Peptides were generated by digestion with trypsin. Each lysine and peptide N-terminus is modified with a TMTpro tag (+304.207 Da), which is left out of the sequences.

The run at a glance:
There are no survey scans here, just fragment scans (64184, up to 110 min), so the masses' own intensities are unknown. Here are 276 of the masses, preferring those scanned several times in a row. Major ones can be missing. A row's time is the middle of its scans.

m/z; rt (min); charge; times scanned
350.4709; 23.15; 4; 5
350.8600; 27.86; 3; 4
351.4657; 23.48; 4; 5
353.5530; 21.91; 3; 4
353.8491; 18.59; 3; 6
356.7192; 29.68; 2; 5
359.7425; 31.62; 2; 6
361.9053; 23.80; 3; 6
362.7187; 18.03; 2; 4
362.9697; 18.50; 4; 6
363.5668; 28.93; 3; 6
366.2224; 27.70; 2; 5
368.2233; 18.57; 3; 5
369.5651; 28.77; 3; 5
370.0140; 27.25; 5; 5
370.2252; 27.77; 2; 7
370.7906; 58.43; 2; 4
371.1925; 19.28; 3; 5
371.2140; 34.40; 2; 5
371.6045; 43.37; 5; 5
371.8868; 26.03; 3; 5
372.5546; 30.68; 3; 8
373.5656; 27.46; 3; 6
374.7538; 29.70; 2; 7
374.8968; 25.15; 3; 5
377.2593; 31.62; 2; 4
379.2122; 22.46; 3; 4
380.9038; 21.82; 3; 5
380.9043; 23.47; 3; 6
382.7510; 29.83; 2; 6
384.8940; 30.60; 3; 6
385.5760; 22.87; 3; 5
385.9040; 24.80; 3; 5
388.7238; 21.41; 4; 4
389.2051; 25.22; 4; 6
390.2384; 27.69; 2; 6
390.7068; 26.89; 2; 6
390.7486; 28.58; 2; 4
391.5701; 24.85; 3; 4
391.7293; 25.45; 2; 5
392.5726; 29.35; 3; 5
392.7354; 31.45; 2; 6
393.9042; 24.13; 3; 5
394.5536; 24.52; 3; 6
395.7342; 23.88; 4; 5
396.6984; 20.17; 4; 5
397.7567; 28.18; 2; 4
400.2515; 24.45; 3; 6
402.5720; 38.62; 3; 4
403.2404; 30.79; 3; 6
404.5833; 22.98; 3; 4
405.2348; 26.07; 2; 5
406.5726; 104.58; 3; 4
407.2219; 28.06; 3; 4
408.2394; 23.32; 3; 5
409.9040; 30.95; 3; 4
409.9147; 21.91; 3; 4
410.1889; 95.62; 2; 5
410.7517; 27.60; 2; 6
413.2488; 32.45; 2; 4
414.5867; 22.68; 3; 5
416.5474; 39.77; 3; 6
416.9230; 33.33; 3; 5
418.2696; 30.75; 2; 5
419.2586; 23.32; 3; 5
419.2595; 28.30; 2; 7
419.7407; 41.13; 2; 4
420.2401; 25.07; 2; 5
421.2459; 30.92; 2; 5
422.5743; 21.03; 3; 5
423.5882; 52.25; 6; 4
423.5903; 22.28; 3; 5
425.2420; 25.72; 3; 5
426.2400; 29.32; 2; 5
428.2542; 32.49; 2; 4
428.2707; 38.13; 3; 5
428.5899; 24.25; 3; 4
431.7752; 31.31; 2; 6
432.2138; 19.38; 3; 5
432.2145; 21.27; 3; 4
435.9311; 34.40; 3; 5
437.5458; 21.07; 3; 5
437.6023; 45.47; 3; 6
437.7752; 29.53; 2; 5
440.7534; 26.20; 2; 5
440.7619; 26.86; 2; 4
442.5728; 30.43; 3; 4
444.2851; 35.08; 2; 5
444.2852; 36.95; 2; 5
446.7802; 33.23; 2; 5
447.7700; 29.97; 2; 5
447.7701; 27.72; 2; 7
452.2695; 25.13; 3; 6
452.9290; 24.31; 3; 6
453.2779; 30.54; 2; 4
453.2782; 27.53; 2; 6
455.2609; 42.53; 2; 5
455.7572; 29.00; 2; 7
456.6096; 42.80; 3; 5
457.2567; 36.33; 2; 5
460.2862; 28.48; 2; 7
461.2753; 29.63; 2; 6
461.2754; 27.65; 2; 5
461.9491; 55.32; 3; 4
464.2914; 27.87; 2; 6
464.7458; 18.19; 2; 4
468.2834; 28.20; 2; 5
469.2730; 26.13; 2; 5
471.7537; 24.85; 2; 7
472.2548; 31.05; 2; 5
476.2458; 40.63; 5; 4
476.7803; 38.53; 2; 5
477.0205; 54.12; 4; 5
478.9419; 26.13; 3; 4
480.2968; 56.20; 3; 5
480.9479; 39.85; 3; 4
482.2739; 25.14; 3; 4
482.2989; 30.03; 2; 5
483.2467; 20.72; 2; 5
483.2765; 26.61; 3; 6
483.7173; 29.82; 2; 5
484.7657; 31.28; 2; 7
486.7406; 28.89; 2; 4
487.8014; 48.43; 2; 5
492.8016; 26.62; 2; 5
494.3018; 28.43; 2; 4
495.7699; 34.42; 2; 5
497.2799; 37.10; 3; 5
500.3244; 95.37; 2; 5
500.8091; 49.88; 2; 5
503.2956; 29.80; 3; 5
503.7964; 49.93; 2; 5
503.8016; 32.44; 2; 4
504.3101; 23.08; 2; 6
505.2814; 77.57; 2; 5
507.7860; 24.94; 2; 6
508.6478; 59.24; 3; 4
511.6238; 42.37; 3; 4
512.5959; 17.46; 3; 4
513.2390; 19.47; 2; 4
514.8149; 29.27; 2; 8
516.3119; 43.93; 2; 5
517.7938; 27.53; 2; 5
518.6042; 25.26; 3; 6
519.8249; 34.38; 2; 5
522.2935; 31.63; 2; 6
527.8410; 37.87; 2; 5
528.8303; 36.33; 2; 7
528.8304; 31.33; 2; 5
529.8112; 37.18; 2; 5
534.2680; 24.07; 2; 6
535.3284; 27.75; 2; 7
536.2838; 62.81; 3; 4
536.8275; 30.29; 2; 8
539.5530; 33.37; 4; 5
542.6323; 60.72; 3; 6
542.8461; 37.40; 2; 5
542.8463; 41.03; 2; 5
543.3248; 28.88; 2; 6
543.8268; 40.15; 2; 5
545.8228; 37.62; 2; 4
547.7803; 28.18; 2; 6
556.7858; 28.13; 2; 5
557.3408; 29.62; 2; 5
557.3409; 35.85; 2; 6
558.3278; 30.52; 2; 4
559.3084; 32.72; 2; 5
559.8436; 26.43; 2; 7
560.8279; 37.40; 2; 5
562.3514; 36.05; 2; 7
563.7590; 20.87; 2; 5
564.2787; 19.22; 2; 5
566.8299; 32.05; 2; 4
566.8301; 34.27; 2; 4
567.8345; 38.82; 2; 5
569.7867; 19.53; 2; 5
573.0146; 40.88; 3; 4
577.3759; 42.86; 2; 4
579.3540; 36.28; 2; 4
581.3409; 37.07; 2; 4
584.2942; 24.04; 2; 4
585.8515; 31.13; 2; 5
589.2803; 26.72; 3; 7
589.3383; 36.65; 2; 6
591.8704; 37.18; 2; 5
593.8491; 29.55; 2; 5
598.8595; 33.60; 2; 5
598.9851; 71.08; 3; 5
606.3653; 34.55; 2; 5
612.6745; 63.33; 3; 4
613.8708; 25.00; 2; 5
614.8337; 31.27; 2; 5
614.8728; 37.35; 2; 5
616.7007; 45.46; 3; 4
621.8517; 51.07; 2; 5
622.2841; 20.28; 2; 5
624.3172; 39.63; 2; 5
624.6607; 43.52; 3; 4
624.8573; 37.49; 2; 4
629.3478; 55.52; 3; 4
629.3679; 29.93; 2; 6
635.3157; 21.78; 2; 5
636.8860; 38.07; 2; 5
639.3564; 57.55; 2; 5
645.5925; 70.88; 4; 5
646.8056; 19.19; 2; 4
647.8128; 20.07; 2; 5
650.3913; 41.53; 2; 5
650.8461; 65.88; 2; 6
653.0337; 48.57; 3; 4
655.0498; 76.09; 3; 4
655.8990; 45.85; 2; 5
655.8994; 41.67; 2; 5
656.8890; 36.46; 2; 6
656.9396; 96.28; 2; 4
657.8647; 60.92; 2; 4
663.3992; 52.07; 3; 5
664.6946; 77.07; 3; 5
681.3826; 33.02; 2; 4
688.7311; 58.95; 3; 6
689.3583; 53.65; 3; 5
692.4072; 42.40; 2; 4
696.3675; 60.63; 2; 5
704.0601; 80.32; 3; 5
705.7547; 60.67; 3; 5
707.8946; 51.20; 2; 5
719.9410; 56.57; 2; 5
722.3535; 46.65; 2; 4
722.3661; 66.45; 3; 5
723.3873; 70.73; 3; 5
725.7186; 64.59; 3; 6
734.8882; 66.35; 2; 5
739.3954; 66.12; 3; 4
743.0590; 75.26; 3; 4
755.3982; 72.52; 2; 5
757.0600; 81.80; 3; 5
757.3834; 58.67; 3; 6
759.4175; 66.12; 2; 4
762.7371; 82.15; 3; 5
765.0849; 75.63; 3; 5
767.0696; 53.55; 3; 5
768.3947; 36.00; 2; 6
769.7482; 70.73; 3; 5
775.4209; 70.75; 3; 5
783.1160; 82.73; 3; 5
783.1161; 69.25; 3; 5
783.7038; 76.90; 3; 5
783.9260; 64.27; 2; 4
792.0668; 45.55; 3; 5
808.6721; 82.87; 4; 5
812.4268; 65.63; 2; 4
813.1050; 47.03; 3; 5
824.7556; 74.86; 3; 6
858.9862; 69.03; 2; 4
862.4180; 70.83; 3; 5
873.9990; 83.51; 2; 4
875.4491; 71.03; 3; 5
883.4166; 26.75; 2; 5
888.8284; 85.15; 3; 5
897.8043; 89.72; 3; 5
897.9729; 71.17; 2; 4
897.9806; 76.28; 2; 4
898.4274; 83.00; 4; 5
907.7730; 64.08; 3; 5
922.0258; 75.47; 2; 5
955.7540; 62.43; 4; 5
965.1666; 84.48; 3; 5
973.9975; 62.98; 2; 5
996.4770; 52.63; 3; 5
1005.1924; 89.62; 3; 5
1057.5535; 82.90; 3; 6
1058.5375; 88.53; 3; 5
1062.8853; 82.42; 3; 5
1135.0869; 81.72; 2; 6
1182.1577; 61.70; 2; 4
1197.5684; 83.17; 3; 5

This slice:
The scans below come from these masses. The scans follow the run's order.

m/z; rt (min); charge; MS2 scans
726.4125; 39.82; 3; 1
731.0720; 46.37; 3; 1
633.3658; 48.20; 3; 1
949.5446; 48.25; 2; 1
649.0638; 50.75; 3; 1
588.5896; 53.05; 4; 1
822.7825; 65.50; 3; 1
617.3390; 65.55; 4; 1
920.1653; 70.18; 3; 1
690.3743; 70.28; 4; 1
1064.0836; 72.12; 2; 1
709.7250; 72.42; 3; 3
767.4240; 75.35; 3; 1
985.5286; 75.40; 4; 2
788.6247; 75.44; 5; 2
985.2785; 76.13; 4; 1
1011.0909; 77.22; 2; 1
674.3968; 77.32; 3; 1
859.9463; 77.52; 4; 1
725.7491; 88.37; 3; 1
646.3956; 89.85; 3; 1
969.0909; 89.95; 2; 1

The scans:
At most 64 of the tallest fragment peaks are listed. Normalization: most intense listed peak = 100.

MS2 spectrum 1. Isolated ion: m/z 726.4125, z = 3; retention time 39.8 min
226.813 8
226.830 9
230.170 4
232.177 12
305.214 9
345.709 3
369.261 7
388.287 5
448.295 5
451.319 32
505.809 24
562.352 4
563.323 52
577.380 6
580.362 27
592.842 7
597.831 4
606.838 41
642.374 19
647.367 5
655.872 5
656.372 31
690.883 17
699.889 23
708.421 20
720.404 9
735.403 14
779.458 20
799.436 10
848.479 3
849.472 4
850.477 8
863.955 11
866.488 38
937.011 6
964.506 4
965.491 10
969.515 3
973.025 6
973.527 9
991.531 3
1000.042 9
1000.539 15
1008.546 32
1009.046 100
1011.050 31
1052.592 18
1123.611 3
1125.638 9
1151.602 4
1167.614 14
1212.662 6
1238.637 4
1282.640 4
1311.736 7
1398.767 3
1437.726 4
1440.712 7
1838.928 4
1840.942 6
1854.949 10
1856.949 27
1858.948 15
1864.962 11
Leading candidate: KSADDSVSAQEK, confident
Annotated peaks:
226.813 8 ?
226.830 9 ?
230.170 4 ?
232.177 12 ?
305.214 9 intact tag
345.709 3 y3-H2O++
369.261 7 b1++
388.287 5 ?
448.295 5 b3++
451.319 32 y1
505.809 24 b4++
562.352 4 y2-H2O
563.323 52 b5++
577.380 6 ?
580.362 27 y2
592.842 7 ?
597.831 4 b6-H2O++
606.838 41 b6++
642.374 19 ?
647.367 5 b7-H2O++
655.872 5 ?
656.372 31 b7++
690.883 17 b8-H2O++
699.889 23 b8++
708.421 20 y3
720.404 9 precursor-H2O+++
735.403 14 b9++
779.458 20 y4
799.436 10 b10++
848.479 3 y5-H2O
849.472 4 ?
850.477 8 ?
863.955 11 b11++
866.488 38 y5
937.011 6 ?
964.506 4 ?
965.491 10 ?
969.515 3 ?
973.025 6 ?
973.527 9 ?
991.531 3 ?
1000.042 9 ?
1000.539 15 ?
1008.546 32 ?
1009.046 100 ?
1011.050 31 ?
1052.592 18 y7
1123.611 3 ?
1125.638 9 b5
1151.602 4 ?
1167.614 14 y8
1212.662 6 b6
1238.637 4 ?
1282.640 4 y9
1311.736 7 b7
1398.767 3 b8
1437.726 4 ?
1440.712 7 y11
1838.928 4 ?
1840.942 6 ?
1854.949 10 ?
1856.949 27 ?
1858.948 15 ?
1864.962 11 ?

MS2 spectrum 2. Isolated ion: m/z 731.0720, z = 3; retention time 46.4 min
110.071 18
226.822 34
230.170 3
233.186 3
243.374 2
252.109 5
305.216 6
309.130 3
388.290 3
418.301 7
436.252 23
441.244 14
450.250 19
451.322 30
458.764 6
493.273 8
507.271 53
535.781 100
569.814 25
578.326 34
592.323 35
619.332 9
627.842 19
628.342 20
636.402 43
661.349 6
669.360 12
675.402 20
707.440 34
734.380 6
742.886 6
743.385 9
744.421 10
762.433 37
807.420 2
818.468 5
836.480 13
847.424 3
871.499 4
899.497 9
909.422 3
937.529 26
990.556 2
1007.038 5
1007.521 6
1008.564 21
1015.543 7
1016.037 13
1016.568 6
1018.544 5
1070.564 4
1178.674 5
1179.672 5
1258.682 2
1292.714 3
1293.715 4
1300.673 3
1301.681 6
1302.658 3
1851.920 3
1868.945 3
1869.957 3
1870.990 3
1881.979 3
Leading candidate: LEQSHNGLATEAGQK, confident
Annotated peaks:
110.071 18 H immonium
226.822 34 ?
230.170 3 ?
233.186 3 ?
243.374 2 ?
252.109 5 internal HN
305.216 6 intact tag
309.130 3 internal HNG
388.290 3 ?
418.301 7 b1
436.252 23 ?
441.244 14 b5-H2O++
450.250 19 b5++
451.322 30 y1
458.764 6 ?
493.273 8 ?
507.271 53 b6++
535.781 100 b7++
569.814 25 ?
578.326 34 ?
592.323 35 b8++
619.332 9 b9-NH3++
627.842 19 b9++
628.342 20 b9++ isotope
636.402 43 y3
661.349 6 ?
669.360 12 b10-H2O++
675.402 20 b3
707.440 34 y4
734.380 6 b11-NH3++
742.886 6 b11++
743.385 9 b11++ isotope
744.421 10 b4-H2O
762.433 37 b4
807.420 2 ?
818.468 5 y5-H2O
836.480 13 y5
847.424 3 ?
871.499 4 a5
899.497 9 b5
909.422 3 ?
937.529 26 y6
990.556 2 y7-H2O
1007.038 5 ?
1007.521 6 ?
1008.564 21 y7
1015.543 7 ?
1016.037 13 ?
1016.568 6 ?
1018.544 5 ?
1070.564 4 b7
1178.674 5 y9
1179.672 5 y9 isotope
1258.682 2 ?
1292.714 3 y10
1293.715 4 y10 isotope
1300.673 3 ?
1301.681 6 ?
1302.658 3 ?
1851.920 3 ?
1868.945 3 ?
1869.957 3 ?
1870.990 3 ?
1881.979 3 ?

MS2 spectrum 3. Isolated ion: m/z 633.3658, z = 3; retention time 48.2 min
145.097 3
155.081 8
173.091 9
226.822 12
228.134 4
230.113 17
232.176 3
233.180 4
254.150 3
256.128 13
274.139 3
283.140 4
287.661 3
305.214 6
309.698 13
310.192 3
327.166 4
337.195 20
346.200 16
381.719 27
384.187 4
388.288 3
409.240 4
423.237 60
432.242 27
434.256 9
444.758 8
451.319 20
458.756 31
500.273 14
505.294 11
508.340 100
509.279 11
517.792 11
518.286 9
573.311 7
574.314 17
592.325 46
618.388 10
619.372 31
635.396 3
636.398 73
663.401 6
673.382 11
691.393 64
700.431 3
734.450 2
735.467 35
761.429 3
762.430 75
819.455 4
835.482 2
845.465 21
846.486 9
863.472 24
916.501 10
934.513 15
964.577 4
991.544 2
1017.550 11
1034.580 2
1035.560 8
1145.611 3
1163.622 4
Leading candidate: EASVATATQVQGK, confident
Annotated peaks:
145.097 3 internal AT-CO
155.081 8 internal AT-H2O
173.091 9 internal AT
226.822 12 ?
228.134 4 internal QV
230.113 17 internal TQ
232.176 3 ?
233.180 4 ?
254.150 3 ?
256.128 13 internal TAT-H2O
274.139 3 internal TAT
283.140 4 ?
287.661 3 ?
305.214 6 intact tag
309.698 13 ?
310.192 3 y3-NH3++
327.166 4 ?
337.195 20 ?
346.200 16 ?
381.719 27 ?
384.187 4 ?
388.288 3 ?
409.240 4 ?
423.237 60 ?
432.242 27 ?
434.256 9 b1
444.758 8 ?
451.319 20 y1
458.756 31 ?
500.273 14 ?
505.294 11 b2
508.340 100 y2
509.279 11 ?
517.792 11 ?
518.286 9 ?
573.311 7 ?
574.314 17 b3-H2O
592.325 46 b3
618.388 10 y3-H2O
619.372 31 y3-NH3
635.396 3 ?
636.398 73 y3
663.401 6 a4
673.382 11 b4-H2O
691.393 64 b4
700.431 3 ?
734.450 2 ?
735.467 35 y4
761.429 3 ?
762.430 75 b5
819.455 4 ?
835.482 2 a6
845.465 21 b6-H2O
846.486 9 ?
863.472 24 b6
916.501 10 b7-H2O
934.513 15 b7
964.577 4 y6
991.544 2 ?
1017.550 11 b8-H2O
1034.580 2 ?
1035.560 8 b8
1145.611 3 b9-H2O
1163.622 4 b9

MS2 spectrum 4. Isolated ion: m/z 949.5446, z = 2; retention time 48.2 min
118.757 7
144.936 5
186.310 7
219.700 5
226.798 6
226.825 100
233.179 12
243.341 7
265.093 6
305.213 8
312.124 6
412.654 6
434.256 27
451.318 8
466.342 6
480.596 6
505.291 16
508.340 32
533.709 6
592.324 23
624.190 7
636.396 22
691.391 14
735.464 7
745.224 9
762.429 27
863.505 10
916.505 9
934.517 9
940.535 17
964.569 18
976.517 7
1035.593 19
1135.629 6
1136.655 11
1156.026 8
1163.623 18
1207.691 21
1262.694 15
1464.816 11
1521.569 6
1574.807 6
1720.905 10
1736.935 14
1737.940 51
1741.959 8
Same neutral mass as scan 3, in a different charge state and at about the same time. Recurring here: that scan's b5, b7, b9, y1, y2, y3, y4 and y6.
Leading candidate: EASVATATQVQGK, confident
Annotated peaks:
118.757 7 ?
144.936 5 ?
186.310 7 ?
219.700 5 ?
226.798 6 ?
226.825 100 ?
233.179 12 ?
243.341 7 ?
265.093 6 ?
305.213 8 intact tag
312.124 6 ?
412.654 6 ?
434.256 27 b1
451.318 8 y1
466.342 6 ?
480.596 6 ?
505.291 16 b2
508.340 32 y2
533.709 6 ?
592.324 23 b3
624.190 7 ?
636.396 22 y3
691.391 14 b4
735.464 7 y4
745.224 9 ?
762.429 27 b5
863.505 10 ?
916.505 9 b7-H2O
934.517 9 b7
940.535 17 precursor-H2O++
964.569 18 y6
976.517 7 ?
1035.593 19 ?
1135.629 6 a9
1136.655 11 y8
1156.026 8 ?
1163.623 18 b9
1207.691 21 y9
1262.694 15 b10
1464.816 11 y12
1521.569 6 ?
1574.807 6 ?
1720.905 10 ?
1736.935 14 ?
1737.940 51 ?
1741.959 8 ?

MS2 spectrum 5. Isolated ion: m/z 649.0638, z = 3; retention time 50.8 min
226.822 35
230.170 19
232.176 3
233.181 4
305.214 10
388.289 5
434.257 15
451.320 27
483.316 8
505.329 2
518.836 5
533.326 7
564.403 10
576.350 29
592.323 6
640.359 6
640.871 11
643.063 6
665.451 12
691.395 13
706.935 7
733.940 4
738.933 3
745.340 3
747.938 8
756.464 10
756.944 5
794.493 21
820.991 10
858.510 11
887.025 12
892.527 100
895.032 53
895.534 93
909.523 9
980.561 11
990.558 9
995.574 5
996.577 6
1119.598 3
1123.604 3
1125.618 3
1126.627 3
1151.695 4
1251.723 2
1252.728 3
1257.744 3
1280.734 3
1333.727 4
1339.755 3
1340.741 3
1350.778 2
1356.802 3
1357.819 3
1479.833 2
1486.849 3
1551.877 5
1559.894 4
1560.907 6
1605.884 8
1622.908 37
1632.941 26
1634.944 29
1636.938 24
Leading candidate: EVKADETLK, confident
Annotated peaks:
226.822 35 ?
230.170 19 ?
232.176 3 ?
233.181 4 ?
305.214 10 intact tag
388.289 5 ?
434.257 15 b1
451.320 27 y1
483.316 8 b3++
505.329 2 a2
518.836 5 b4++
533.326 7 b2
564.403 10 y2
576.350 29 b5++
592.323 6 ?
640.359 6 ?
640.871 11 b6++
643.063 6 precursor-H2O+++
665.451 12 y3
691.395 13 b7++
706.935 7 y7++
733.940 4 ?
738.933 3 b8-H2O++
745.340 3 ?
747.938 8 b8++
756.464 10 y8++
756.944 5 ?
794.493 21 y4
820.991 10 ?
858.510 11 ?
887.025 12 ?
892.527 100 ?
895.032 53 ?
895.534 93 ?
909.523 9 y5
980.561 11 y6
990.558 9 ?
995.574 5 ?
996.577 6 ?
1119.598 3 ?
1123.604 3 ?
1125.618 3 ?
1126.627 3 ?
1151.695 4 b5
1251.723 2 ?
1252.728 3 ?
1257.744 3 ?
1280.734 3 b6
1333.727 4 ?
1339.755 3 ?
1340.741 3 ?
1350.778 2 ?
1356.802 3 ?
1357.819 3 ?
1479.833 2 ?
1486.849 3 ?
1551.877 5 ?
1559.894 4 ?
1560.907 6 ?
1605.884 8 ?
1622.908 37 ?
1632.941 26 ?
1634.944 29 ?
1636.938 24 ?

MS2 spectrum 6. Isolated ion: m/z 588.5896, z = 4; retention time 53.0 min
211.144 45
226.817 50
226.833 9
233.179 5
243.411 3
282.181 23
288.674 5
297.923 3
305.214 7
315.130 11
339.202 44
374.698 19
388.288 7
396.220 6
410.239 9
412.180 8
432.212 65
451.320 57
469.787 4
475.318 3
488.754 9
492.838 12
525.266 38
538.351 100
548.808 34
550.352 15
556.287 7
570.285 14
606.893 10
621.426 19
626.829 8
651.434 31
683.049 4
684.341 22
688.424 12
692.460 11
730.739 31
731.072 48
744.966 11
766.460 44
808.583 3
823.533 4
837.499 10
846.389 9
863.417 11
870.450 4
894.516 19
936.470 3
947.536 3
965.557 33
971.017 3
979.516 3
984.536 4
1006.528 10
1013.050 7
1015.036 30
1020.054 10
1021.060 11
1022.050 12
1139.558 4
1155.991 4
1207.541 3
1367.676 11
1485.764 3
Leading candidate: RDGDDIYLDTKK, confident
Annotated peaks:
211.144 45 ?
226.817 50 ?
226.833 9 ?
233.179 5 ?
243.411 3 ?
282.181 23 ?
288.674 5 b2++
297.923 3 ?
305.214 7 intact tag
315.130 11 ?
339.202 44 ?
374.698 19 b4++
388.288 7 ?
396.220 6 ?
410.239 9 ?
412.180 8 ?
432.212 65 b5++
451.320 57 y1
469.787 4 ?
475.318 3 ?
488.754 9 b6++
492.838 12 y3++
525.266 38 ?
538.351 100 ?
548.808 34 ?
550.352 15 y4++
556.287 7 ?
570.285 14 b7++
606.893 10 y5++
621.426 19 ?
626.829 8 b8++
651.434 31 ?
683.049 4 ?
684.341 22 b9++
688.424 12 y6++
692.460 11 ?
730.739 31 ?
731.072 48 ?
744.966 11 y7++
766.460 44 ?
808.583 3 ?
823.533 4 ?
837.499 10 ?
846.389 9 b5-NH3
863.417 11 b5
870.450 4 ?
894.516 19 ?
936.470 3 ?
947.536 3 ?
965.557 33 ?
971.017 3 ?
979.516 3 ?
984.536 4 ?
1006.528 10 ?
1013.050 7 ?
1015.036 30 ?
1020.054 10 ?
1021.060 11 ?
1022.050 12 ?
1139.558 4 b7
1155.991 4 ?
1207.541 3 ?
1367.676 11 b9
1485.764 3 ?

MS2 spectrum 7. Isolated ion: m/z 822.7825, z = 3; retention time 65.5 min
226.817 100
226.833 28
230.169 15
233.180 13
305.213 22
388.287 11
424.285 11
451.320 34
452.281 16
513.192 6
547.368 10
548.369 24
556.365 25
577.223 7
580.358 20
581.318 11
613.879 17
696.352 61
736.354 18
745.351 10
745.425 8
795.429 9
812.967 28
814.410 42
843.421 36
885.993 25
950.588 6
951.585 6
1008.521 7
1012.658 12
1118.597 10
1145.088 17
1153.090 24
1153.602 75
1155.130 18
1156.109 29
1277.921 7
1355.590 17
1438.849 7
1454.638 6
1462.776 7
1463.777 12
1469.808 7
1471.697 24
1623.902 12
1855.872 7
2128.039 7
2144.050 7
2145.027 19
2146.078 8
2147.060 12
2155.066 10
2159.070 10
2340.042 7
Leading candidate: FEDFPGQDDVKEK, confident
Annotated peaks:
226.817 100 ?
226.833 28 ?
230.169 15 ?
233.180 13 ?
305.213 22 intact tag
388.287 11 ?
424.285 11 a1
451.320 34 y1
452.281 16 b1
513.192 6 internal PGQDD
547.368 10 y4-H2O++
548.369 24 ?
556.365 25 y4++
577.223 7 ?
580.358 20 y2
581.318 11 b2
613.879 17 y5++
696.352 61 b3
736.354 18 ?
745.351 10 ?
745.425 8 ?
795.429 9 ?
812.967 28 ?
814.410 42 ?
843.421 36 b4
885.993 25 y10++
950.588 6 ?
951.585 6 ?
1008.521 7 b12++
1012.658 12 y3
1118.597 10 ?
1145.088 17 ?
1153.090 24 ?
1153.602 75 ?
1155.130 18 ?
1156.109 29 ?
1277.921 7 ?
1355.590 17 b9
1438.849 7 ?
1454.638 6 b10
1462.776 7 ?
1463.777 12 ?
1469.808 7 y7
1471.697 24 ?
1623.902 12 y9
1855.872 7 ?
2128.039 7 ?
2144.050 7 ?
2145.027 19 ?
2146.078 8 ?
2147.060 12 ?
2155.066 10 ?
2159.070 10 ?
2340.042 7 ?

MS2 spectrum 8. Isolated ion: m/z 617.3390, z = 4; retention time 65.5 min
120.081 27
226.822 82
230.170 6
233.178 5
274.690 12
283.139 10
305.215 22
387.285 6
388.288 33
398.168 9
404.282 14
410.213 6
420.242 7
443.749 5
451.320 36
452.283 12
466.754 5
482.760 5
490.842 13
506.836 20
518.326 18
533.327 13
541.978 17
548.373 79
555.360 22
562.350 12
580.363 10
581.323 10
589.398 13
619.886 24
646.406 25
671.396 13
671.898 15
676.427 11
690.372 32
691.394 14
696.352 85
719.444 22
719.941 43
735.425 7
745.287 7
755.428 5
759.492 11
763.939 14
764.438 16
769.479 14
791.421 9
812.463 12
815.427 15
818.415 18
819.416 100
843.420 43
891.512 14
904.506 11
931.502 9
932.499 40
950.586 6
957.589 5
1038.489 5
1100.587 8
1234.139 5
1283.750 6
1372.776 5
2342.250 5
Same neutral mass as scan 7, in a different charge state and at about the same time. Recurring here: that scan's b1, b2, b3, b4, y1 and y2.
Leading candidate: FEDFPGQDDVKEK, confident
Annotated peaks:
120.081 27 F immonium
226.822 82 ?
230.170 6 ?
233.178 5 ?
274.690 12 ?
283.139 10 internal PGQ
305.215 22 intact tag
387.285 6 ?
388.288 33 ?
398.168 9 internal PGQD
404.282 14 ?
410.213 6 ?
420.242 7 ?
443.749 5 ?
451.320 36 y1
452.283 12 b1
466.754 5 ?
482.760 5 ?
490.842 13 ?
506.836 20 y3++
518.326 18 ?
533.327 13 ?
541.978 17 y9+++
548.373 79 ?
555.360 22 ?
562.350 12 y2-H2O
580.363 10 y2
581.323 10 b2
589.398 13 ?
619.886 24 ?
646.406 25 ?
671.396 13 y6++
671.898 15 y6++ isotope
676.427 11 ?
690.372 32 ?
691.394 14 ?
696.352 85 b3
719.444 22 ?
719.941 43 ?
735.425 7 y7++
745.287 7 ?
755.428 5 y8-NH3++
759.492 11 ?
763.939 14 y8++
764.438 16 y8++ isotope
769.479 14 ?
791.421 9 ?
812.463 12 y9++
815.427 15 a4
818.415 18 ?
819.416 100 ?
843.420 43 b4
891.512 14 ?
904.506 11 ?
931.502 9 ?
932.499 40 ?
950.586 6 ?
957.589 5 ?
1038.489 5 ?
1100.587 8 ?
1234.139 5 ?
1283.750 6 ?
1372.776 5 ?
2342.250 5 ?

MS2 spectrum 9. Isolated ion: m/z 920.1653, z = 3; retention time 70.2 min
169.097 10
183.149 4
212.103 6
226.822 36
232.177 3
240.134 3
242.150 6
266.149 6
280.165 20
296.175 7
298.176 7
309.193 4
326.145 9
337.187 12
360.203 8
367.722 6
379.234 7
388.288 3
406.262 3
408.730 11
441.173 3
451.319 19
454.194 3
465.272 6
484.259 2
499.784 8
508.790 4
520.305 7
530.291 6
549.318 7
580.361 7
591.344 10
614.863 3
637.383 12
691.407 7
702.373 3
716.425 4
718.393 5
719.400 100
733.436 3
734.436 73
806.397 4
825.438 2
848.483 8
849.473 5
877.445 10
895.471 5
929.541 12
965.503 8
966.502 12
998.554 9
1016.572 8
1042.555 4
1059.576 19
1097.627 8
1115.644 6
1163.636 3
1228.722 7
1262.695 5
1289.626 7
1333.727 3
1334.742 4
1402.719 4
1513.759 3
Leading candidate: TNAQPISVIQIDDPNNPGEK, confident
Annotated peaks:
169.097 10 ?
183.149 4 ?
212.103 6 internal PN
226.822 36 ?
232.177 3 ?
240.134 3 ?
242.150 6 internal IQ
266.149 6 ?
280.165 20 internal PIS-H2O
296.175 7 ?
298.176 7 internal PIS
309.193 4 ?
326.145 9 internal PNN
337.187 12 ?
360.203 8 ?
367.722 6 y4++
379.234 7 ?
388.288 3 ?
406.262 3 b1
408.730 11 ?
441.173 3 internal DPNN
451.319 19 y1
454.194 3 ?
465.272 6 ?
484.259 2 ?
499.784 8 ?
508.790 4 ?
520.305 7 b2
530.291 6 y7++
549.318 7 ?
580.361 7 y2
591.344 10 b3
614.863 3 ?
637.383 12 y3
691.407 7 a4
702.373 3 b4-NH3
716.425 4 y4-H2O
718.393 5 ?
719.400 100 b4
733.436 3 ?
734.436 73 y4
806.397 4 ?
825.438 2 ?
848.483 8 y5
849.473 5 ?
877.445 10 ?
895.471 5 ?
929.541 12 b6
965.503 8 ?
966.502 12 ?
998.554 9 b7-H2O
1016.572 8 b7
1042.555 4 y7-NH3
1059.576 19 y7
1097.627 8 b8-H2O
1115.644 6 b8
1163.636 3 ?
1228.722 7 b9
1262.695 5 ?
1289.626 7 y9
1333.727 3 ?
1334.742 4 ?
1402.719 4 y10
1513.759 3 ?

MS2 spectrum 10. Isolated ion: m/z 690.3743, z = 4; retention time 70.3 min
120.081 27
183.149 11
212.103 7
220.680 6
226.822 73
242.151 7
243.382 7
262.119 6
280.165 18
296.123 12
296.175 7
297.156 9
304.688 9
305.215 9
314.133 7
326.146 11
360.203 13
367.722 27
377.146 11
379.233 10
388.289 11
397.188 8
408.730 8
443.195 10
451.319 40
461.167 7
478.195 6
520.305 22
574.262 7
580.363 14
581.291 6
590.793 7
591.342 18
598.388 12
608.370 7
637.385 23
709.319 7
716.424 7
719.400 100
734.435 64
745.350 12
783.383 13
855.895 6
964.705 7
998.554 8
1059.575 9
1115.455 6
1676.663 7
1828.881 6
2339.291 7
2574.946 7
Same neutral mass as scan 9, at another charge and at about the same time. The peaks in common include scan 9's b3, b4, y1, y2, y3, y4, y4++ and y7.
Leading candidate: TNAQPISVIQIDDPNNPGEK, probable
Annotated peaks:
120.081 27 ?
183.149 11 ?
212.103 7 internal PN
220.680 6 ?
226.822 73 ?
242.151 7 internal IQ
243.382 7 ?
262.119 6 ?
280.165 18 ?
296.123 12 ?
296.175 7 ?
297.156 9 internal AQP
304.688 9 ?
305.215 9 intact tag
314.133 7 ?
326.146 11 internal PNN
360.203 13 ?
367.722 27 y4++
377.146 11 ?
379.233 10 ?
388.289 11 ?
397.188 8 ?
408.730 8 ?
443.195 10 ?
451.319 40 y1
461.167 7 ?
478.195 6 ?
520.305 22 b2
574.262 7 ?
580.363 14 y2
581.291 6 ?
590.793 7 ?
591.342 18 b3
598.388 12 ?
608.370 7 ?
637.385 23 y3
709.319 7 ?
716.424 7 y4-H2O
719.400 100 b4
734.435 64 y4
745.350 12 ?
783.383 13 ?
855.895 6 ?
964.705 7 ?
998.554 8 b7-H2O
1059.575 9 y7
1115.455 6 ?
1676.663 7 ?
1828.881 6 ?
2339.291 7 ?
2574.946 7 ?

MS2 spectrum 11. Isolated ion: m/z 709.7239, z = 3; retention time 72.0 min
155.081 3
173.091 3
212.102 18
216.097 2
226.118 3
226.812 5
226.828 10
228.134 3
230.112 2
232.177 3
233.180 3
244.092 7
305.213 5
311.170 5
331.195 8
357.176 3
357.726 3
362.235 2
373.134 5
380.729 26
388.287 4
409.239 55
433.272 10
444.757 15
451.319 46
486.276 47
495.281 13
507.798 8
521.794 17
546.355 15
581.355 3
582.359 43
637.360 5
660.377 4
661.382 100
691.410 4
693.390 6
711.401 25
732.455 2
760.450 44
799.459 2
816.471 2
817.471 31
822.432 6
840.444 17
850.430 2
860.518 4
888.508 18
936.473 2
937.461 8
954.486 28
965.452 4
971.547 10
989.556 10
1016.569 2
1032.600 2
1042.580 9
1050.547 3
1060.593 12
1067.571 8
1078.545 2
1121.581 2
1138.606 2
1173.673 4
Leading candidate: GALDVGATAINEEMK, confident
Annotated peaks:
155.081 3 internal AT-H2O
173.091 3 internal AT
212.102 18 internal GAT-H2O
216.097 2 internal NE-CO
226.118 3 ?
226.812 5 ?
226.828 10 ?
228.134 3 internal IN
230.112 2 internal GAT
232.177 3 ?
233.180 3 ?
244.092 7 internal NE
305.213 5 intact tag
311.170 5 ?
331.195 8 ?
357.176 3 internal INE
357.726 3 ?
362.235 2 b1
373.134 5 internal NEE
380.729 26 ?
388.287 4 ?
409.239 55 ?
433.272 10 b2
444.757 15 ?
451.319 46 y1
486.276 47 ?
495.281 13 ?
507.798 8 ?
521.794 17 ?
546.355 15 b3
581.355 3 ?
582.359 43 y2
637.360 5 ?
660.377 4 ?
661.382 100 b4
691.410 4 ?
693.390 6 y3-H2O
711.401 25 y3
732.455 2 a5
760.450 44 b5
799.459 2 b6-H2O
816.471 2 ?
817.471 31 b6
822.432 6 y4-H2O
840.444 17 y4
850.430 2 ?
860.518 4 a7
888.508 18 b7
936.473 2 y5-H2O
937.461 8 y5-NH3
954.486 28 y5
965.452 4 ?
971.547 10 b8-H2O
989.556 10 b8
1016.569 2 ?
1032.600 2 a9
1042.580 9 b9-H2O
1050.547 3 y6-NH3
1060.593 12 b9
1067.571 8 y6
1078.545 2 ?
1121.581 2 y7-NH3
1138.606 2 y7
1173.673 4 b10

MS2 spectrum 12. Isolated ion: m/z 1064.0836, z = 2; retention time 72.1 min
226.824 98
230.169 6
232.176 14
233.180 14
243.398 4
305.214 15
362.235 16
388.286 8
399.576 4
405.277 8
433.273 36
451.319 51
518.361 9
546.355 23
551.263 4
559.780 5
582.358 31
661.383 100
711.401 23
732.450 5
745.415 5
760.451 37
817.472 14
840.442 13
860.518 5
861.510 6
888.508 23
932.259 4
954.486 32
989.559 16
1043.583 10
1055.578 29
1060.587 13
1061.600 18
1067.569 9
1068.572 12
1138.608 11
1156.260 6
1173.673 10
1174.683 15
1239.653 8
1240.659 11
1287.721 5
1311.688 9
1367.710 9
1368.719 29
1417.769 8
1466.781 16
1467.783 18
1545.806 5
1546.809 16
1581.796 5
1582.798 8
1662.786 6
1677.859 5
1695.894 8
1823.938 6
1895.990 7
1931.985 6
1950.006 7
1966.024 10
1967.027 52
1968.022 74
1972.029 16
Same neutral mass as scan 11, in a different charge state and at about the same time. Shared peaks include scan 11's b10, y1, y2, y3, y4, y5, y6 and y7.
Leading candidate: GALDVGATAINEEMK, confident
Annotated peaks:
226.824 98 ?
230.169 6 ?
232.176 14 ?
233.180 14 ?
243.398 4 ?
305.214 15 intact tag
362.235 16 b1
388.286 8 ?
399.576 4 ?
405.277 8 a2
433.273 36 b2
451.319 51 y1
518.361 9 a3
546.355 23 b3
551.263 4 ?
559.780 5 ?
582.358 31 y2
661.383 100 b4
711.401 23 y3
732.450 5 a5
745.415 5 ?
760.451 37 b5
817.472 14 b6
840.442 13 y4
860.518 5 a7
861.510 6 ?
888.508 23 b7
932.259 4 ?
954.486 32 y5
989.559 16 b8
1043.583 10 ?
1055.578 29 ?
1060.587 13 b9
1061.600 18 ?
1067.569 9 y6
1068.572 12 ?
1138.608 11 y7
1156.260 6 ?
1173.673 10 b10
1174.683 15 ?
1239.653 8 y8
1240.659 11 y8 isotope
1287.721 5 b11
1311.688 9 ?
1367.710 9 y10
1368.719 29 ?
1417.769 8 ?
1466.781 16 y11
1467.783 18 y11 isotope
1545.806 5 b13
1546.809 16 ?
1581.796 5 y12
1582.798 8 y12 isotope
1662.786 6 ?
1677.859 5 y13-NH3
1695.894 8 ?
1823.938 6 ?
1895.990 7 ?
1931.985 6 ?
1950.006 7 ?
1966.024 10 ?
1967.027 52 ?
1968.022 74 ?
1972.029 16 ?

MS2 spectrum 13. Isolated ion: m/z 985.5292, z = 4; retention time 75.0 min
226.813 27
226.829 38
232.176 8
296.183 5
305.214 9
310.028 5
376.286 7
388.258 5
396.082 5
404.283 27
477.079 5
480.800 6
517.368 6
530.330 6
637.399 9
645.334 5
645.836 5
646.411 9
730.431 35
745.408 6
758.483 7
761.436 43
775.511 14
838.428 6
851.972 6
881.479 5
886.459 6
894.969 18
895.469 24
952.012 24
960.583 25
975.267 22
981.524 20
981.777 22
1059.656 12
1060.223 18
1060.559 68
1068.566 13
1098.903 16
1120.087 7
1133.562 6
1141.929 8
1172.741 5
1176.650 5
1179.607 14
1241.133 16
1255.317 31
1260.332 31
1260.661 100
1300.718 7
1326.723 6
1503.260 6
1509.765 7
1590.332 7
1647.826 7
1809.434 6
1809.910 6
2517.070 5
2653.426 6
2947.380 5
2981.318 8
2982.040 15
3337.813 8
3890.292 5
Leading candidate: VLEN[Deamidated]AEGDRTTPSIIAYTQDGETLVGQPAKR, confident
Annotated peaks:
226.813 27 ?
226.829 38 ?
232.176 8 ?
296.183 5 ?
305.214 9 intact tag
310.028 5 ?
376.286 7 a1
388.258 5 y4++
396.082 5 ?
404.283 27 b1
477.079 5 ?
480.800 6 y6++
517.368 6 b2
530.330 6 y7++
637.399 9 y9++
645.334 5 b9++
645.836 5 b9++ isotope
646.411 9 b3
730.431 35 y11++
745.408 6 ?
758.483 7 y4-NH3
761.436 43 b4
775.511 14 y4
838.428 6 b13++
851.972 6 y13++
881.479 5 ?
886.459 6 b14-NH3++
894.969 18 b14++
895.469 24 b14++ isotope
952.012 24 ?
960.583 25 y6
975.267 22 ?
981.524 20 ?
981.777 22 ?
1059.656 12 y7
1060.223 18 y27+++
1060.559 68 ?
1068.566 13 b17++
1098.903 16 ?
1120.087 7 ?
1133.562 6 b8
1141.929 8 ?
1172.741 5 y8
1176.650 5 ?
1179.607 14 ?
1241.133 16 ?
1255.317 31 ?
1260.332 31 ?
1260.661 100 ?
1300.718 7 ?
1326.723 6 ?
1503.260 6 ?
1509.765 7 b26-H2O++
1590.332 7 ?
1647.826 7 ?
1809.434 6 ?
1809.910 6 ?
2517.070 5 ?
2653.426 6 ?
2947.380 5 ?
2981.318 8 ?
2982.040 15 ?
3337.813 8 ?
3890.292 5 ?

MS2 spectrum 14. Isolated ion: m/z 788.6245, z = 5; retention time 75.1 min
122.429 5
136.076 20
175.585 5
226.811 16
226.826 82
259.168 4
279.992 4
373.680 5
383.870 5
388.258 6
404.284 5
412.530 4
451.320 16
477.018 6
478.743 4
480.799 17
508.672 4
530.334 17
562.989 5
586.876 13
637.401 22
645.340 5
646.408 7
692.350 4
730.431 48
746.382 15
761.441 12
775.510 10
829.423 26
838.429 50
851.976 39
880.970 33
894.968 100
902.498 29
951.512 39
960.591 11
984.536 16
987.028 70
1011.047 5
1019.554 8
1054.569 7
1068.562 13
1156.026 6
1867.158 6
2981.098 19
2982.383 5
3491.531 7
The same neutral mass as scan 13, in a different charge state and at about the same time. Shared peaks include scan 13's y4, y4++, y6, y6++, y7++, y9++, y11++ and y13++.
Leading candidate: VLEN[Deamidated]AEGDRTTPSIIAYTQDGETLVGQPAKR, confident
Annotated peaks:
122.429 5 ?
136.076 20 Y immonium
175.585 5 ?
226.811 16 ?
226.826 82 y3+++
259.168 4 ?
279.992 4 ?
373.680 5 ?
383.870 5 ?
388.258 6 y4++
404.284 5 b1
412.530 4 ?
451.320 16 ?
477.018 6 ?
478.743 4 ?
480.799 17 y6++
508.672 4 ?
530.334 17 y7++
562.989 5 ?
586.876 13 y8++
637.401 22 y9++
645.340 5 b9++
646.408 7 b3
692.350 4 ?
730.431 48 y11++
746.382 15 b11++
761.441 12 b4
775.510 10 y4
829.423 26 b13-H2O++
838.429 50 b13++
851.976 39 y13++
880.970 33 ?
894.968 100 b14++
902.498 29 y14++
951.512 39 b15++
960.591 11 y6
984.536 16 ?
987.028 70 b16++
1011.047 5 y16-NH3++
1019.554 8 y16++
1054.569 7 ?
1068.562 13 b17++
1156.026 6 ?
1867.158 6 ?
2981.098 19 ?
2982.383 5 ?
3491.531 7 ?

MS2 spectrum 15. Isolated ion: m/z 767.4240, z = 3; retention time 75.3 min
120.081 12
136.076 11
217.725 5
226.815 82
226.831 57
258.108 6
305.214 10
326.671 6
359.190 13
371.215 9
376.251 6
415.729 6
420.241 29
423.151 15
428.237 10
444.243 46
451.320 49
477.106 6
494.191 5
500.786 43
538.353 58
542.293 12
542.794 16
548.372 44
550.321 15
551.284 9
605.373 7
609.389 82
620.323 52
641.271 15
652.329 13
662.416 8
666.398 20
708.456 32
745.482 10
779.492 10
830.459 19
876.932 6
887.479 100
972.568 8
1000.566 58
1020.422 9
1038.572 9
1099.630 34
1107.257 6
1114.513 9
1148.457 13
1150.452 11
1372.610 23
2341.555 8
Leading candidate: S[Formyl]EAPLGIVYGSDAVASK, probable
Annotated peaks:
120.081 12 ?
136.076 11 Y immonium
217.725 5 ?
226.815 82 ?
226.831 57 ?
258.108 6 ?
305.214 10 intact tag
326.671 6 ?
359.190 13 ?
371.215 9 ?
376.251 6 ?
415.729 6 ?
420.241 29 b1
423.151 15 internal YGSD
428.237 10 ?
444.243 46 ?
451.320 49 y1
477.106 6 ?
494.191 5 ?
500.786 43 ?
538.353 58 y2
542.293 12 ?
542.794 16 ?
548.372 44 ?
550.321 15 ?
551.284 9 ?
605.373 7 ?
609.389 82 y3
620.323 52 b3
641.271 15 ?
652.329 13 ?
662.416 8 ?
666.398 20 ?
708.456 32 y4
745.482 10 ?
779.492 10 y5
830.459 19 b5
876.932 6 ?
887.479 100 b6
972.568 8 a7
1000.566 58 b7
1020.422 9 ?
1038.572 9 y8
1099.630 34 b8
1107.257 6 ?
1114.513 9 ?
1148.457 13 ?
1150.452 11 ?
1372.610 23 ?
2341.555 8 ?

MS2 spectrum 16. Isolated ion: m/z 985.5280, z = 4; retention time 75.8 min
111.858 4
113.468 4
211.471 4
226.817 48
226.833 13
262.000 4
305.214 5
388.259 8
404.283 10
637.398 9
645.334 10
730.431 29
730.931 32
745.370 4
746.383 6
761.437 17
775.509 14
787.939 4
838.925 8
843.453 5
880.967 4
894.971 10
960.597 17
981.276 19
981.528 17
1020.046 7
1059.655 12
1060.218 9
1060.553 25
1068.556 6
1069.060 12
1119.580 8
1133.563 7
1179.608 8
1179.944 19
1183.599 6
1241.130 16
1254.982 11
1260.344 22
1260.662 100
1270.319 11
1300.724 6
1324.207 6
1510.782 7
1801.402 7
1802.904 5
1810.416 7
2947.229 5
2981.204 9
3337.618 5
The same neutral mass as scan 14, at another charge. The peaks in common include that scan's b11++, b14++, b17++, y4, y4++, y6, y9++ and y11++.
Leading candidate: VLEN[Deamidated]AEGDRTTPSIIAYTQDGETLVGQPAKR, probable
Annotated peaks:
111.858 4 ?
113.468 4 ?
211.471 4 ?
226.817 48 ?
226.833 13 ?
262.000 4 ?
305.214 5 intact tag
388.259 8 y4++
404.283 10 b1
637.398 9 y9++
645.334 10 b9++
730.431 29 y11++
730.931 32 y11++ isotope
745.370 4 ?
746.383 6 b11++
761.437 17 b4
775.509 14 y4
787.939 4 y12++
838.925 8 ?
843.453 5 y13-NH3++
880.967 4 ?
894.971 10 b14++
960.597 17 y6
981.276 19 precursor-NH3++++
981.528 17 precursor-NH3++++ isotope
1020.046 7 ?
1059.655 12 y7
1060.218 9 y27+++
1060.553 25 y27+++ isotope
1068.556 6 b17++
1069.060 12 b17++ isotope
1119.580 8 ?
1133.563 7 b8
1179.608 8 ?
1179.944 19 ?
1183.599 6 ?
1241.130 16 ?
1254.982 11 ?
1260.344 22 ?
1260.662 100 ?
1270.319 11 ?
1300.724 6 ?
1324.207 6 ?
1510.782 7 ?
1801.402 7 ?
1802.904 5 ?
1810.416 7 ?
2947.229 5 ?
2981.204 9 ?
3337.618 5 ?

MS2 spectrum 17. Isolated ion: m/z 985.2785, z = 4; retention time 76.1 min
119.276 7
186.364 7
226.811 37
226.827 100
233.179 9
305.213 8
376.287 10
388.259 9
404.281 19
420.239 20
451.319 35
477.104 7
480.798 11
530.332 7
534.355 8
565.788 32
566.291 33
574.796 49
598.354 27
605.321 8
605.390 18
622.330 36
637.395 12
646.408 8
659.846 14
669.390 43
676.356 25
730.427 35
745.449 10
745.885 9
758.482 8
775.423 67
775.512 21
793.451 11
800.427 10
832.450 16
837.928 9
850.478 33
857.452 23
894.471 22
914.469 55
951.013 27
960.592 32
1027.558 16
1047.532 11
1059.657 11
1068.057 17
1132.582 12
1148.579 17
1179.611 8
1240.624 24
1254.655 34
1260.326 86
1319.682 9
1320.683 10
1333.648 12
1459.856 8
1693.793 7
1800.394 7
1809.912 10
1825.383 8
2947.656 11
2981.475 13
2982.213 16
Compared with scan 16, this peptide measures about 1.00 Da lighter. Recurring here: scan 16's b1, y4, y4++, y6, y7, y9++ and y11++. Moved by the same mass, divided by the ion's charge: scan 16's b8 to 1132.582, b11++ to 745.885, b14++ to 894.471, b17++ to 1068.057.
Leading candidate: VLENAEGDRTTPSIIAYTQDGETLVGQPAKR, confident
Annotated peaks:
119.276 7 ?
186.364 7 ?
226.811 37 ?
226.827 100 y3+++
233.179 9 ?
305.213 8 intact tag
376.287 10 a1
388.259 9 y4++
404.281 19 b1
420.239 20 ?
451.319 35 ?
477.104 7 ?
480.798 11 y6++
530.332 7 y7++
534.355 8 ?
565.788 32 ?
566.291 33 ?
574.796 49 ?
598.354 27 ?
605.321 8 ?
605.390 18 ?
622.330 36 ?
637.395 12 y9++
646.408 8 b3
659.846 14 ?
669.390 43 ?
676.356 25 ?
730.427 35 y11++
745.449 10 ?
745.885 9 b11++
758.482 8 y4-NH3
775.423 67 ?
775.512 21 y4
793.451 11 ?
800.427 10 ?
832.450 16 ?
837.928 9 b13++
850.478 33 y21+++
857.452 23 ?
894.471 22 b14++
914.469 55 ?
951.013 27 b15++
960.592 32 y6
1027.558 16 ?
1047.532 11 ?
1059.657 11 y7
1068.057 17 b17++
1132.582 12 b8
1148.579 17 ?
1179.611 8 ?
1240.624 24 ?
1254.655 34 ?
1260.326 86 ?
1319.682 9 ?
1320.683 10 ?
1333.648 12 ?
1459.856 8 y11
1693.793 7 ?
1800.394 7 ?
1809.912 10 ?
1825.383 8 ?
2947.656 11 ?
2981.475 13 ?
2982.213 16 ?

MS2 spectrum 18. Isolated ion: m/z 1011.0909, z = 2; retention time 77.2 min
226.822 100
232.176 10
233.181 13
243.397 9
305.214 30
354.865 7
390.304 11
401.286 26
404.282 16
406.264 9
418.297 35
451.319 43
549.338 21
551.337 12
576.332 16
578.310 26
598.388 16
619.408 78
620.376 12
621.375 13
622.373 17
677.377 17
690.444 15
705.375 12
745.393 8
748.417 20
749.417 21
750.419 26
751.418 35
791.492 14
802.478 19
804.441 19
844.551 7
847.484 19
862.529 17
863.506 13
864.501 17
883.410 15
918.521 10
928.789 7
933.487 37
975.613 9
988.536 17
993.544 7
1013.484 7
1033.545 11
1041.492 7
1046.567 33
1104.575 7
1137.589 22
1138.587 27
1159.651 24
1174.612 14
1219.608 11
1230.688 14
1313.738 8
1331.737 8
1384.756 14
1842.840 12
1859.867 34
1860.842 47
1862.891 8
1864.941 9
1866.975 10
Leading candidate: VGDEVEILATAPAK, confident
Annotated peaks:
226.822 100 ?
232.176 10 ?
233.181 13 ?
243.397 9 ?
305.214 30 intact tag
354.865 7 ?
390.304 11 ?
401.286 26 ?
404.282 16 b1
406.264 9 ?
418.297 35 ?
451.319 43 y1
549.338 21 ?
551.337 12 ?
576.332 16 b3
578.310 26 ?
598.388 16 ?
619.408 78 y3
620.376 12 ?
621.375 13 ?
622.373 17 ?
677.377 17 a4
690.444 15 y4
705.375 12 b4
745.393 8 ?
748.417 20 ?
749.417 21 ?
750.419 26 ?
751.418 35 ?
791.492 14 y5
802.478 19 ?
804.441 19 b5
844.551 7 ?
847.484 19 ?
862.529 17 y6
863.506 13 ?
864.501 17 ?
883.410 15 ?
918.521 10 ?
928.789 7 ?
933.487 37 b6
975.613 9 y7
988.536 17 ?
993.544 7 ?
1013.484 7 ?
1033.545 11 ?
1041.492 7 ?
1046.567 33 b7
1104.575 7 ?
1137.589 22 ?
1138.587 27 ?
1159.651 24 b8
1174.612 14 ?
1219.608 11 ?
1230.688 14 b9
1313.738 8 ?
1331.737 8 b10
1384.756 14 b11-H2O
1842.840 12 ?
1859.867 34 ?
1860.842 47 ?
1862.891 8 ?
1864.941 9 ?
1866.975 10 ?

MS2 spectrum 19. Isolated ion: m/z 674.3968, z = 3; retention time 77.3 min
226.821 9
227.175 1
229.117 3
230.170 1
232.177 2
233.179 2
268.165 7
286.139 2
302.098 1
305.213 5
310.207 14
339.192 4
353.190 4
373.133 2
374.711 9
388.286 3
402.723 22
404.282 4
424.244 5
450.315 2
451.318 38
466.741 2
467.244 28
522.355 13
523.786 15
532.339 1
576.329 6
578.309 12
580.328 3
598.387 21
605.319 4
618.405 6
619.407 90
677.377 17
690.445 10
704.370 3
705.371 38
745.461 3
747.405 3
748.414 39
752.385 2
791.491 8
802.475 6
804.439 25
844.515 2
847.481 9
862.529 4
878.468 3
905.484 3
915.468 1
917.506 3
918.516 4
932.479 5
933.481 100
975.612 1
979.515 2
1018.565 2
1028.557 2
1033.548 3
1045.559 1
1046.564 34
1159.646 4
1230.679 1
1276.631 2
The same neutral mass as scan 18, at another charge and at about the same time. Shared peaks include that scan's b8, b9, y1, y3, y4, y5, y6 and y7.
Leading candidate: VGDEVEILATAPAK, confident
Annotated peaks:
226.821 9 ?
227.175 1 internal IL
229.117 3 internal EV
230.170 1 ?
232.177 2 ?
233.179 2 ?
268.165 7 ?
286.139 2 ?
302.098 1 internal GDE
305.213 5 intact tag
310.207 14 y3++
339.192 4 ?
353.190 4 ?
373.133 2 ?
374.711 9 ?
388.286 3 ?
402.723 22 ?
404.282 4 b1
424.244 5 ?
450.315 2 ?
451.318 38 y1
466.741 2 ?
467.244 28 ?
522.355 13 y2
523.786 15 ?
532.339 1 ?
576.329 6 b3
578.309 12 ?
580.328 3 ?
598.387 21 ?
605.319 4 ?
618.405 6 ?
619.407 90 y3
677.377 17 ?
690.445 10 y4
704.370 3 ?
705.371 38 b4
745.461 3 ?
747.405 3 ?
748.414 39 ?
752.385 2 ?
791.491 8 y5
802.475 6 ?
804.439 25 b5
844.515 2 y6-H2O
847.481 9 ?
862.529 4 y6
878.468 3 ?
905.484 3 a6
915.468 1 b6-H2O
917.506 3 ?
918.516 4 ?
932.479 5 ?
933.481 100 b6
975.612 1 y7
979.515 2 ?
1018.565 2 a7
1028.557 2 b7-H2O
1033.548 3 ?
1045.559 1 ?
1046.564 34 b7
1159.646 4 b8
1230.679 1 b9
1276.631 2 ?
Probably mixed in: TGDVAVADADGFFK [z=3] - 578.309 b3 | 598.387 y2 | 677.377 b4 | 748.414 b5 | 802.475 y4 | 847.481 b6 | 917.506 y5 | 918.516 b7 | 1033.548 b8 | 1276.631 b11

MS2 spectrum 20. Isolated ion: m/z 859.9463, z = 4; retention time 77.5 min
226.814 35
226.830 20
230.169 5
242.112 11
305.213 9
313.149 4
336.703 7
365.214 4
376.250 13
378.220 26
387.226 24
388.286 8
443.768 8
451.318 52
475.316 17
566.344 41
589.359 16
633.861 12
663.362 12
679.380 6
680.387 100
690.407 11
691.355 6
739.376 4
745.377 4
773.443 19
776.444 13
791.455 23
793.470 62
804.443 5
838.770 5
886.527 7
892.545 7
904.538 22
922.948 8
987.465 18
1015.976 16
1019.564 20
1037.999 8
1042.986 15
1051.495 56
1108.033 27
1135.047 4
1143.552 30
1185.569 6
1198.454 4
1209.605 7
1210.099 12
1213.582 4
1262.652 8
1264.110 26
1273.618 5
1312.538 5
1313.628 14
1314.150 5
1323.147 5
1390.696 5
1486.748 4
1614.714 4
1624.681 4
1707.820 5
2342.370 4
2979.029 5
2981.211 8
Leading candidate: not identified

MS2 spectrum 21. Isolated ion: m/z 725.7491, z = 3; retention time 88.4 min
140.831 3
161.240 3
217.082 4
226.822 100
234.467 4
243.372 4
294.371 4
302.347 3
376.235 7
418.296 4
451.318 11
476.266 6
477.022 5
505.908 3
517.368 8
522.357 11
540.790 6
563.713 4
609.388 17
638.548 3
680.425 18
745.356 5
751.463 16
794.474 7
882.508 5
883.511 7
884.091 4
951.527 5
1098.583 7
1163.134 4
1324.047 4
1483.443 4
Leading candidate: IVYAMSELGLNASAK, confident
Annotated peaks:
140.831 3 ?
161.240 3 ?
217.082 4 ?
226.822 100 ?
234.467 4 ?
243.372 4 ?
294.371 4 ?
302.347 3 ?
376.235 7 ?
418.296 4 b1
451.318 11 y1
476.266 6 ?
477.022 5 ?
505.908 3 ?
517.368 8 b2
522.357 11 y2
540.790 6 ?
563.713 4 ?
609.388 17 y3
638.548 3 ?
680.425 18 b3
745.356 5 ?
751.463 16 b4
794.474 7 y5
882.508 5 b5
883.511 7 ?
884.091 4 ?
951.527 5 b6-H2O
1098.583 7 b7
1163.134 4 ?
1324.047 4 ?
1483.443 4 ?

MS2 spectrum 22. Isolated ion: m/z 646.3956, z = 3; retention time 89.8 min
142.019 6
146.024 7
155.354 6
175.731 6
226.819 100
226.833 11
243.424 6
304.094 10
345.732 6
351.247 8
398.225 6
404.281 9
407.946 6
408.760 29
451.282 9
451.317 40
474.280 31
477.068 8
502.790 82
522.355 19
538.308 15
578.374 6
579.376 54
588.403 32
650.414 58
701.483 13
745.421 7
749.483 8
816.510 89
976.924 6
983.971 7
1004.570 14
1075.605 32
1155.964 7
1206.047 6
Leading candidate: VLALDMGALVAGAK, confident
Annotated peaks:
142.019 6 ?
146.024 7 ?
155.354 6 ?
175.731 6 ?
226.819 100 ?
226.833 11 ?
243.424 6 ?
304.094 10 internal DMG
345.732 6 ?
351.247 8 ?
398.225 6 ?
404.281 9 b1
407.946 6 ?
408.760 29 ?
451.282 9 ?
451.317 40 y1
474.280 31 ?
477.068 8 ?
502.790 82 ?
522.355 19 y2
538.308 15 ?
578.374 6 ?
579.376 54 y3
588.403 32 b3
650.414 58 y4
701.483 13 b4
745.421 7 ?
749.483 8 y5
816.510 89 b5
976.924 6 ?
983.971 7 ?
1004.570 14 b7
1075.605 32 b8
1155.964 7 ?
1206.047 6 ?

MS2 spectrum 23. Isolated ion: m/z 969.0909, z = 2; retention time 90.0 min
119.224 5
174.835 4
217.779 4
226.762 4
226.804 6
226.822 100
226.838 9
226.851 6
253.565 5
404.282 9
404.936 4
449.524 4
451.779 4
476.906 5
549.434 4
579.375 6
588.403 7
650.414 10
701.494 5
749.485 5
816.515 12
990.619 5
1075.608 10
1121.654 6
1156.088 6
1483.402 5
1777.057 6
The same neutral mass as scan 22, at another charge and at about the same time. Shared peaks include scan 22's b1, b3, b4, b5, b8, y3, y4 and y5.
Leading candidate: VLALDMGALVAGAK, confident
Annotated peaks:
119.224 5 ?
174.835 4 ?
217.779 4 ?
226.762 4 ?
226.804 6 ?
226.822 100 ?
226.838 9 ?
226.851 6 ?
253.565 5 ?
404.282 9 b1
404.936 4 ?
449.524 4 ?
451.779 4 ?
476.906 5 ?
549.434 4 ?
579.375 6 y3
588.403 7 b3
650.414 10 y4
701.494 5 b4
749.485 5 y5
816.515 12 b5
990.619 5 y8
1075.608 10 b8
1121.654 6 y9
1156.088 6 ?
1483.402 5 ?
1777.057 6 ?

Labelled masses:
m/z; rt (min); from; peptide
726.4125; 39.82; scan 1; KSADDSVSAQEK
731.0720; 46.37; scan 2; LEQSHNGLATEAGQK
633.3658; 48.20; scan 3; EASVATATQVQGK
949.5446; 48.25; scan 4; EASVATATQVQGK
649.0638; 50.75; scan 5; EVKADETLK
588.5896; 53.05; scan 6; RDGDDIYLDTKK
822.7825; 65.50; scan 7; FEDFPGQDDVKEK
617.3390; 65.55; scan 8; FEDFPGQDDVKEK
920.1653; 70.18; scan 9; TNAQPISVIQIDDPNNPGEK
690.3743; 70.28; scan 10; TNAQPISVIQIDDPNNPGEK
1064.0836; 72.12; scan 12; GALDVGATAINEEMK
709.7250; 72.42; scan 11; GALDVGATAINEEMK
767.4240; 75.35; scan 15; S[Formyl]EAPLGIVYGSDAVASK
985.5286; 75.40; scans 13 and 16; VLEN[Deamidated]AEGDRTTPSIIAYTQDGETLVGQPAKR
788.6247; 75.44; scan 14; VLEN[Deamidated]AEGDRTTPSIIAYTQDGETLVGQPAKR
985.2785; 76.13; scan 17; VLENAEGDRTTPSIIAYTQDGETLVGQPAKR
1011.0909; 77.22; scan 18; VGDEVEILATAPAK
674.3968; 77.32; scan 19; VGDEVEILATAPAK
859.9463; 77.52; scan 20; no label
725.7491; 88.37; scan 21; IVYAMSELGLNASAK
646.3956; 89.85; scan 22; VLALDMGALVAGAK
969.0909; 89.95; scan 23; VLALDMGALVAGAK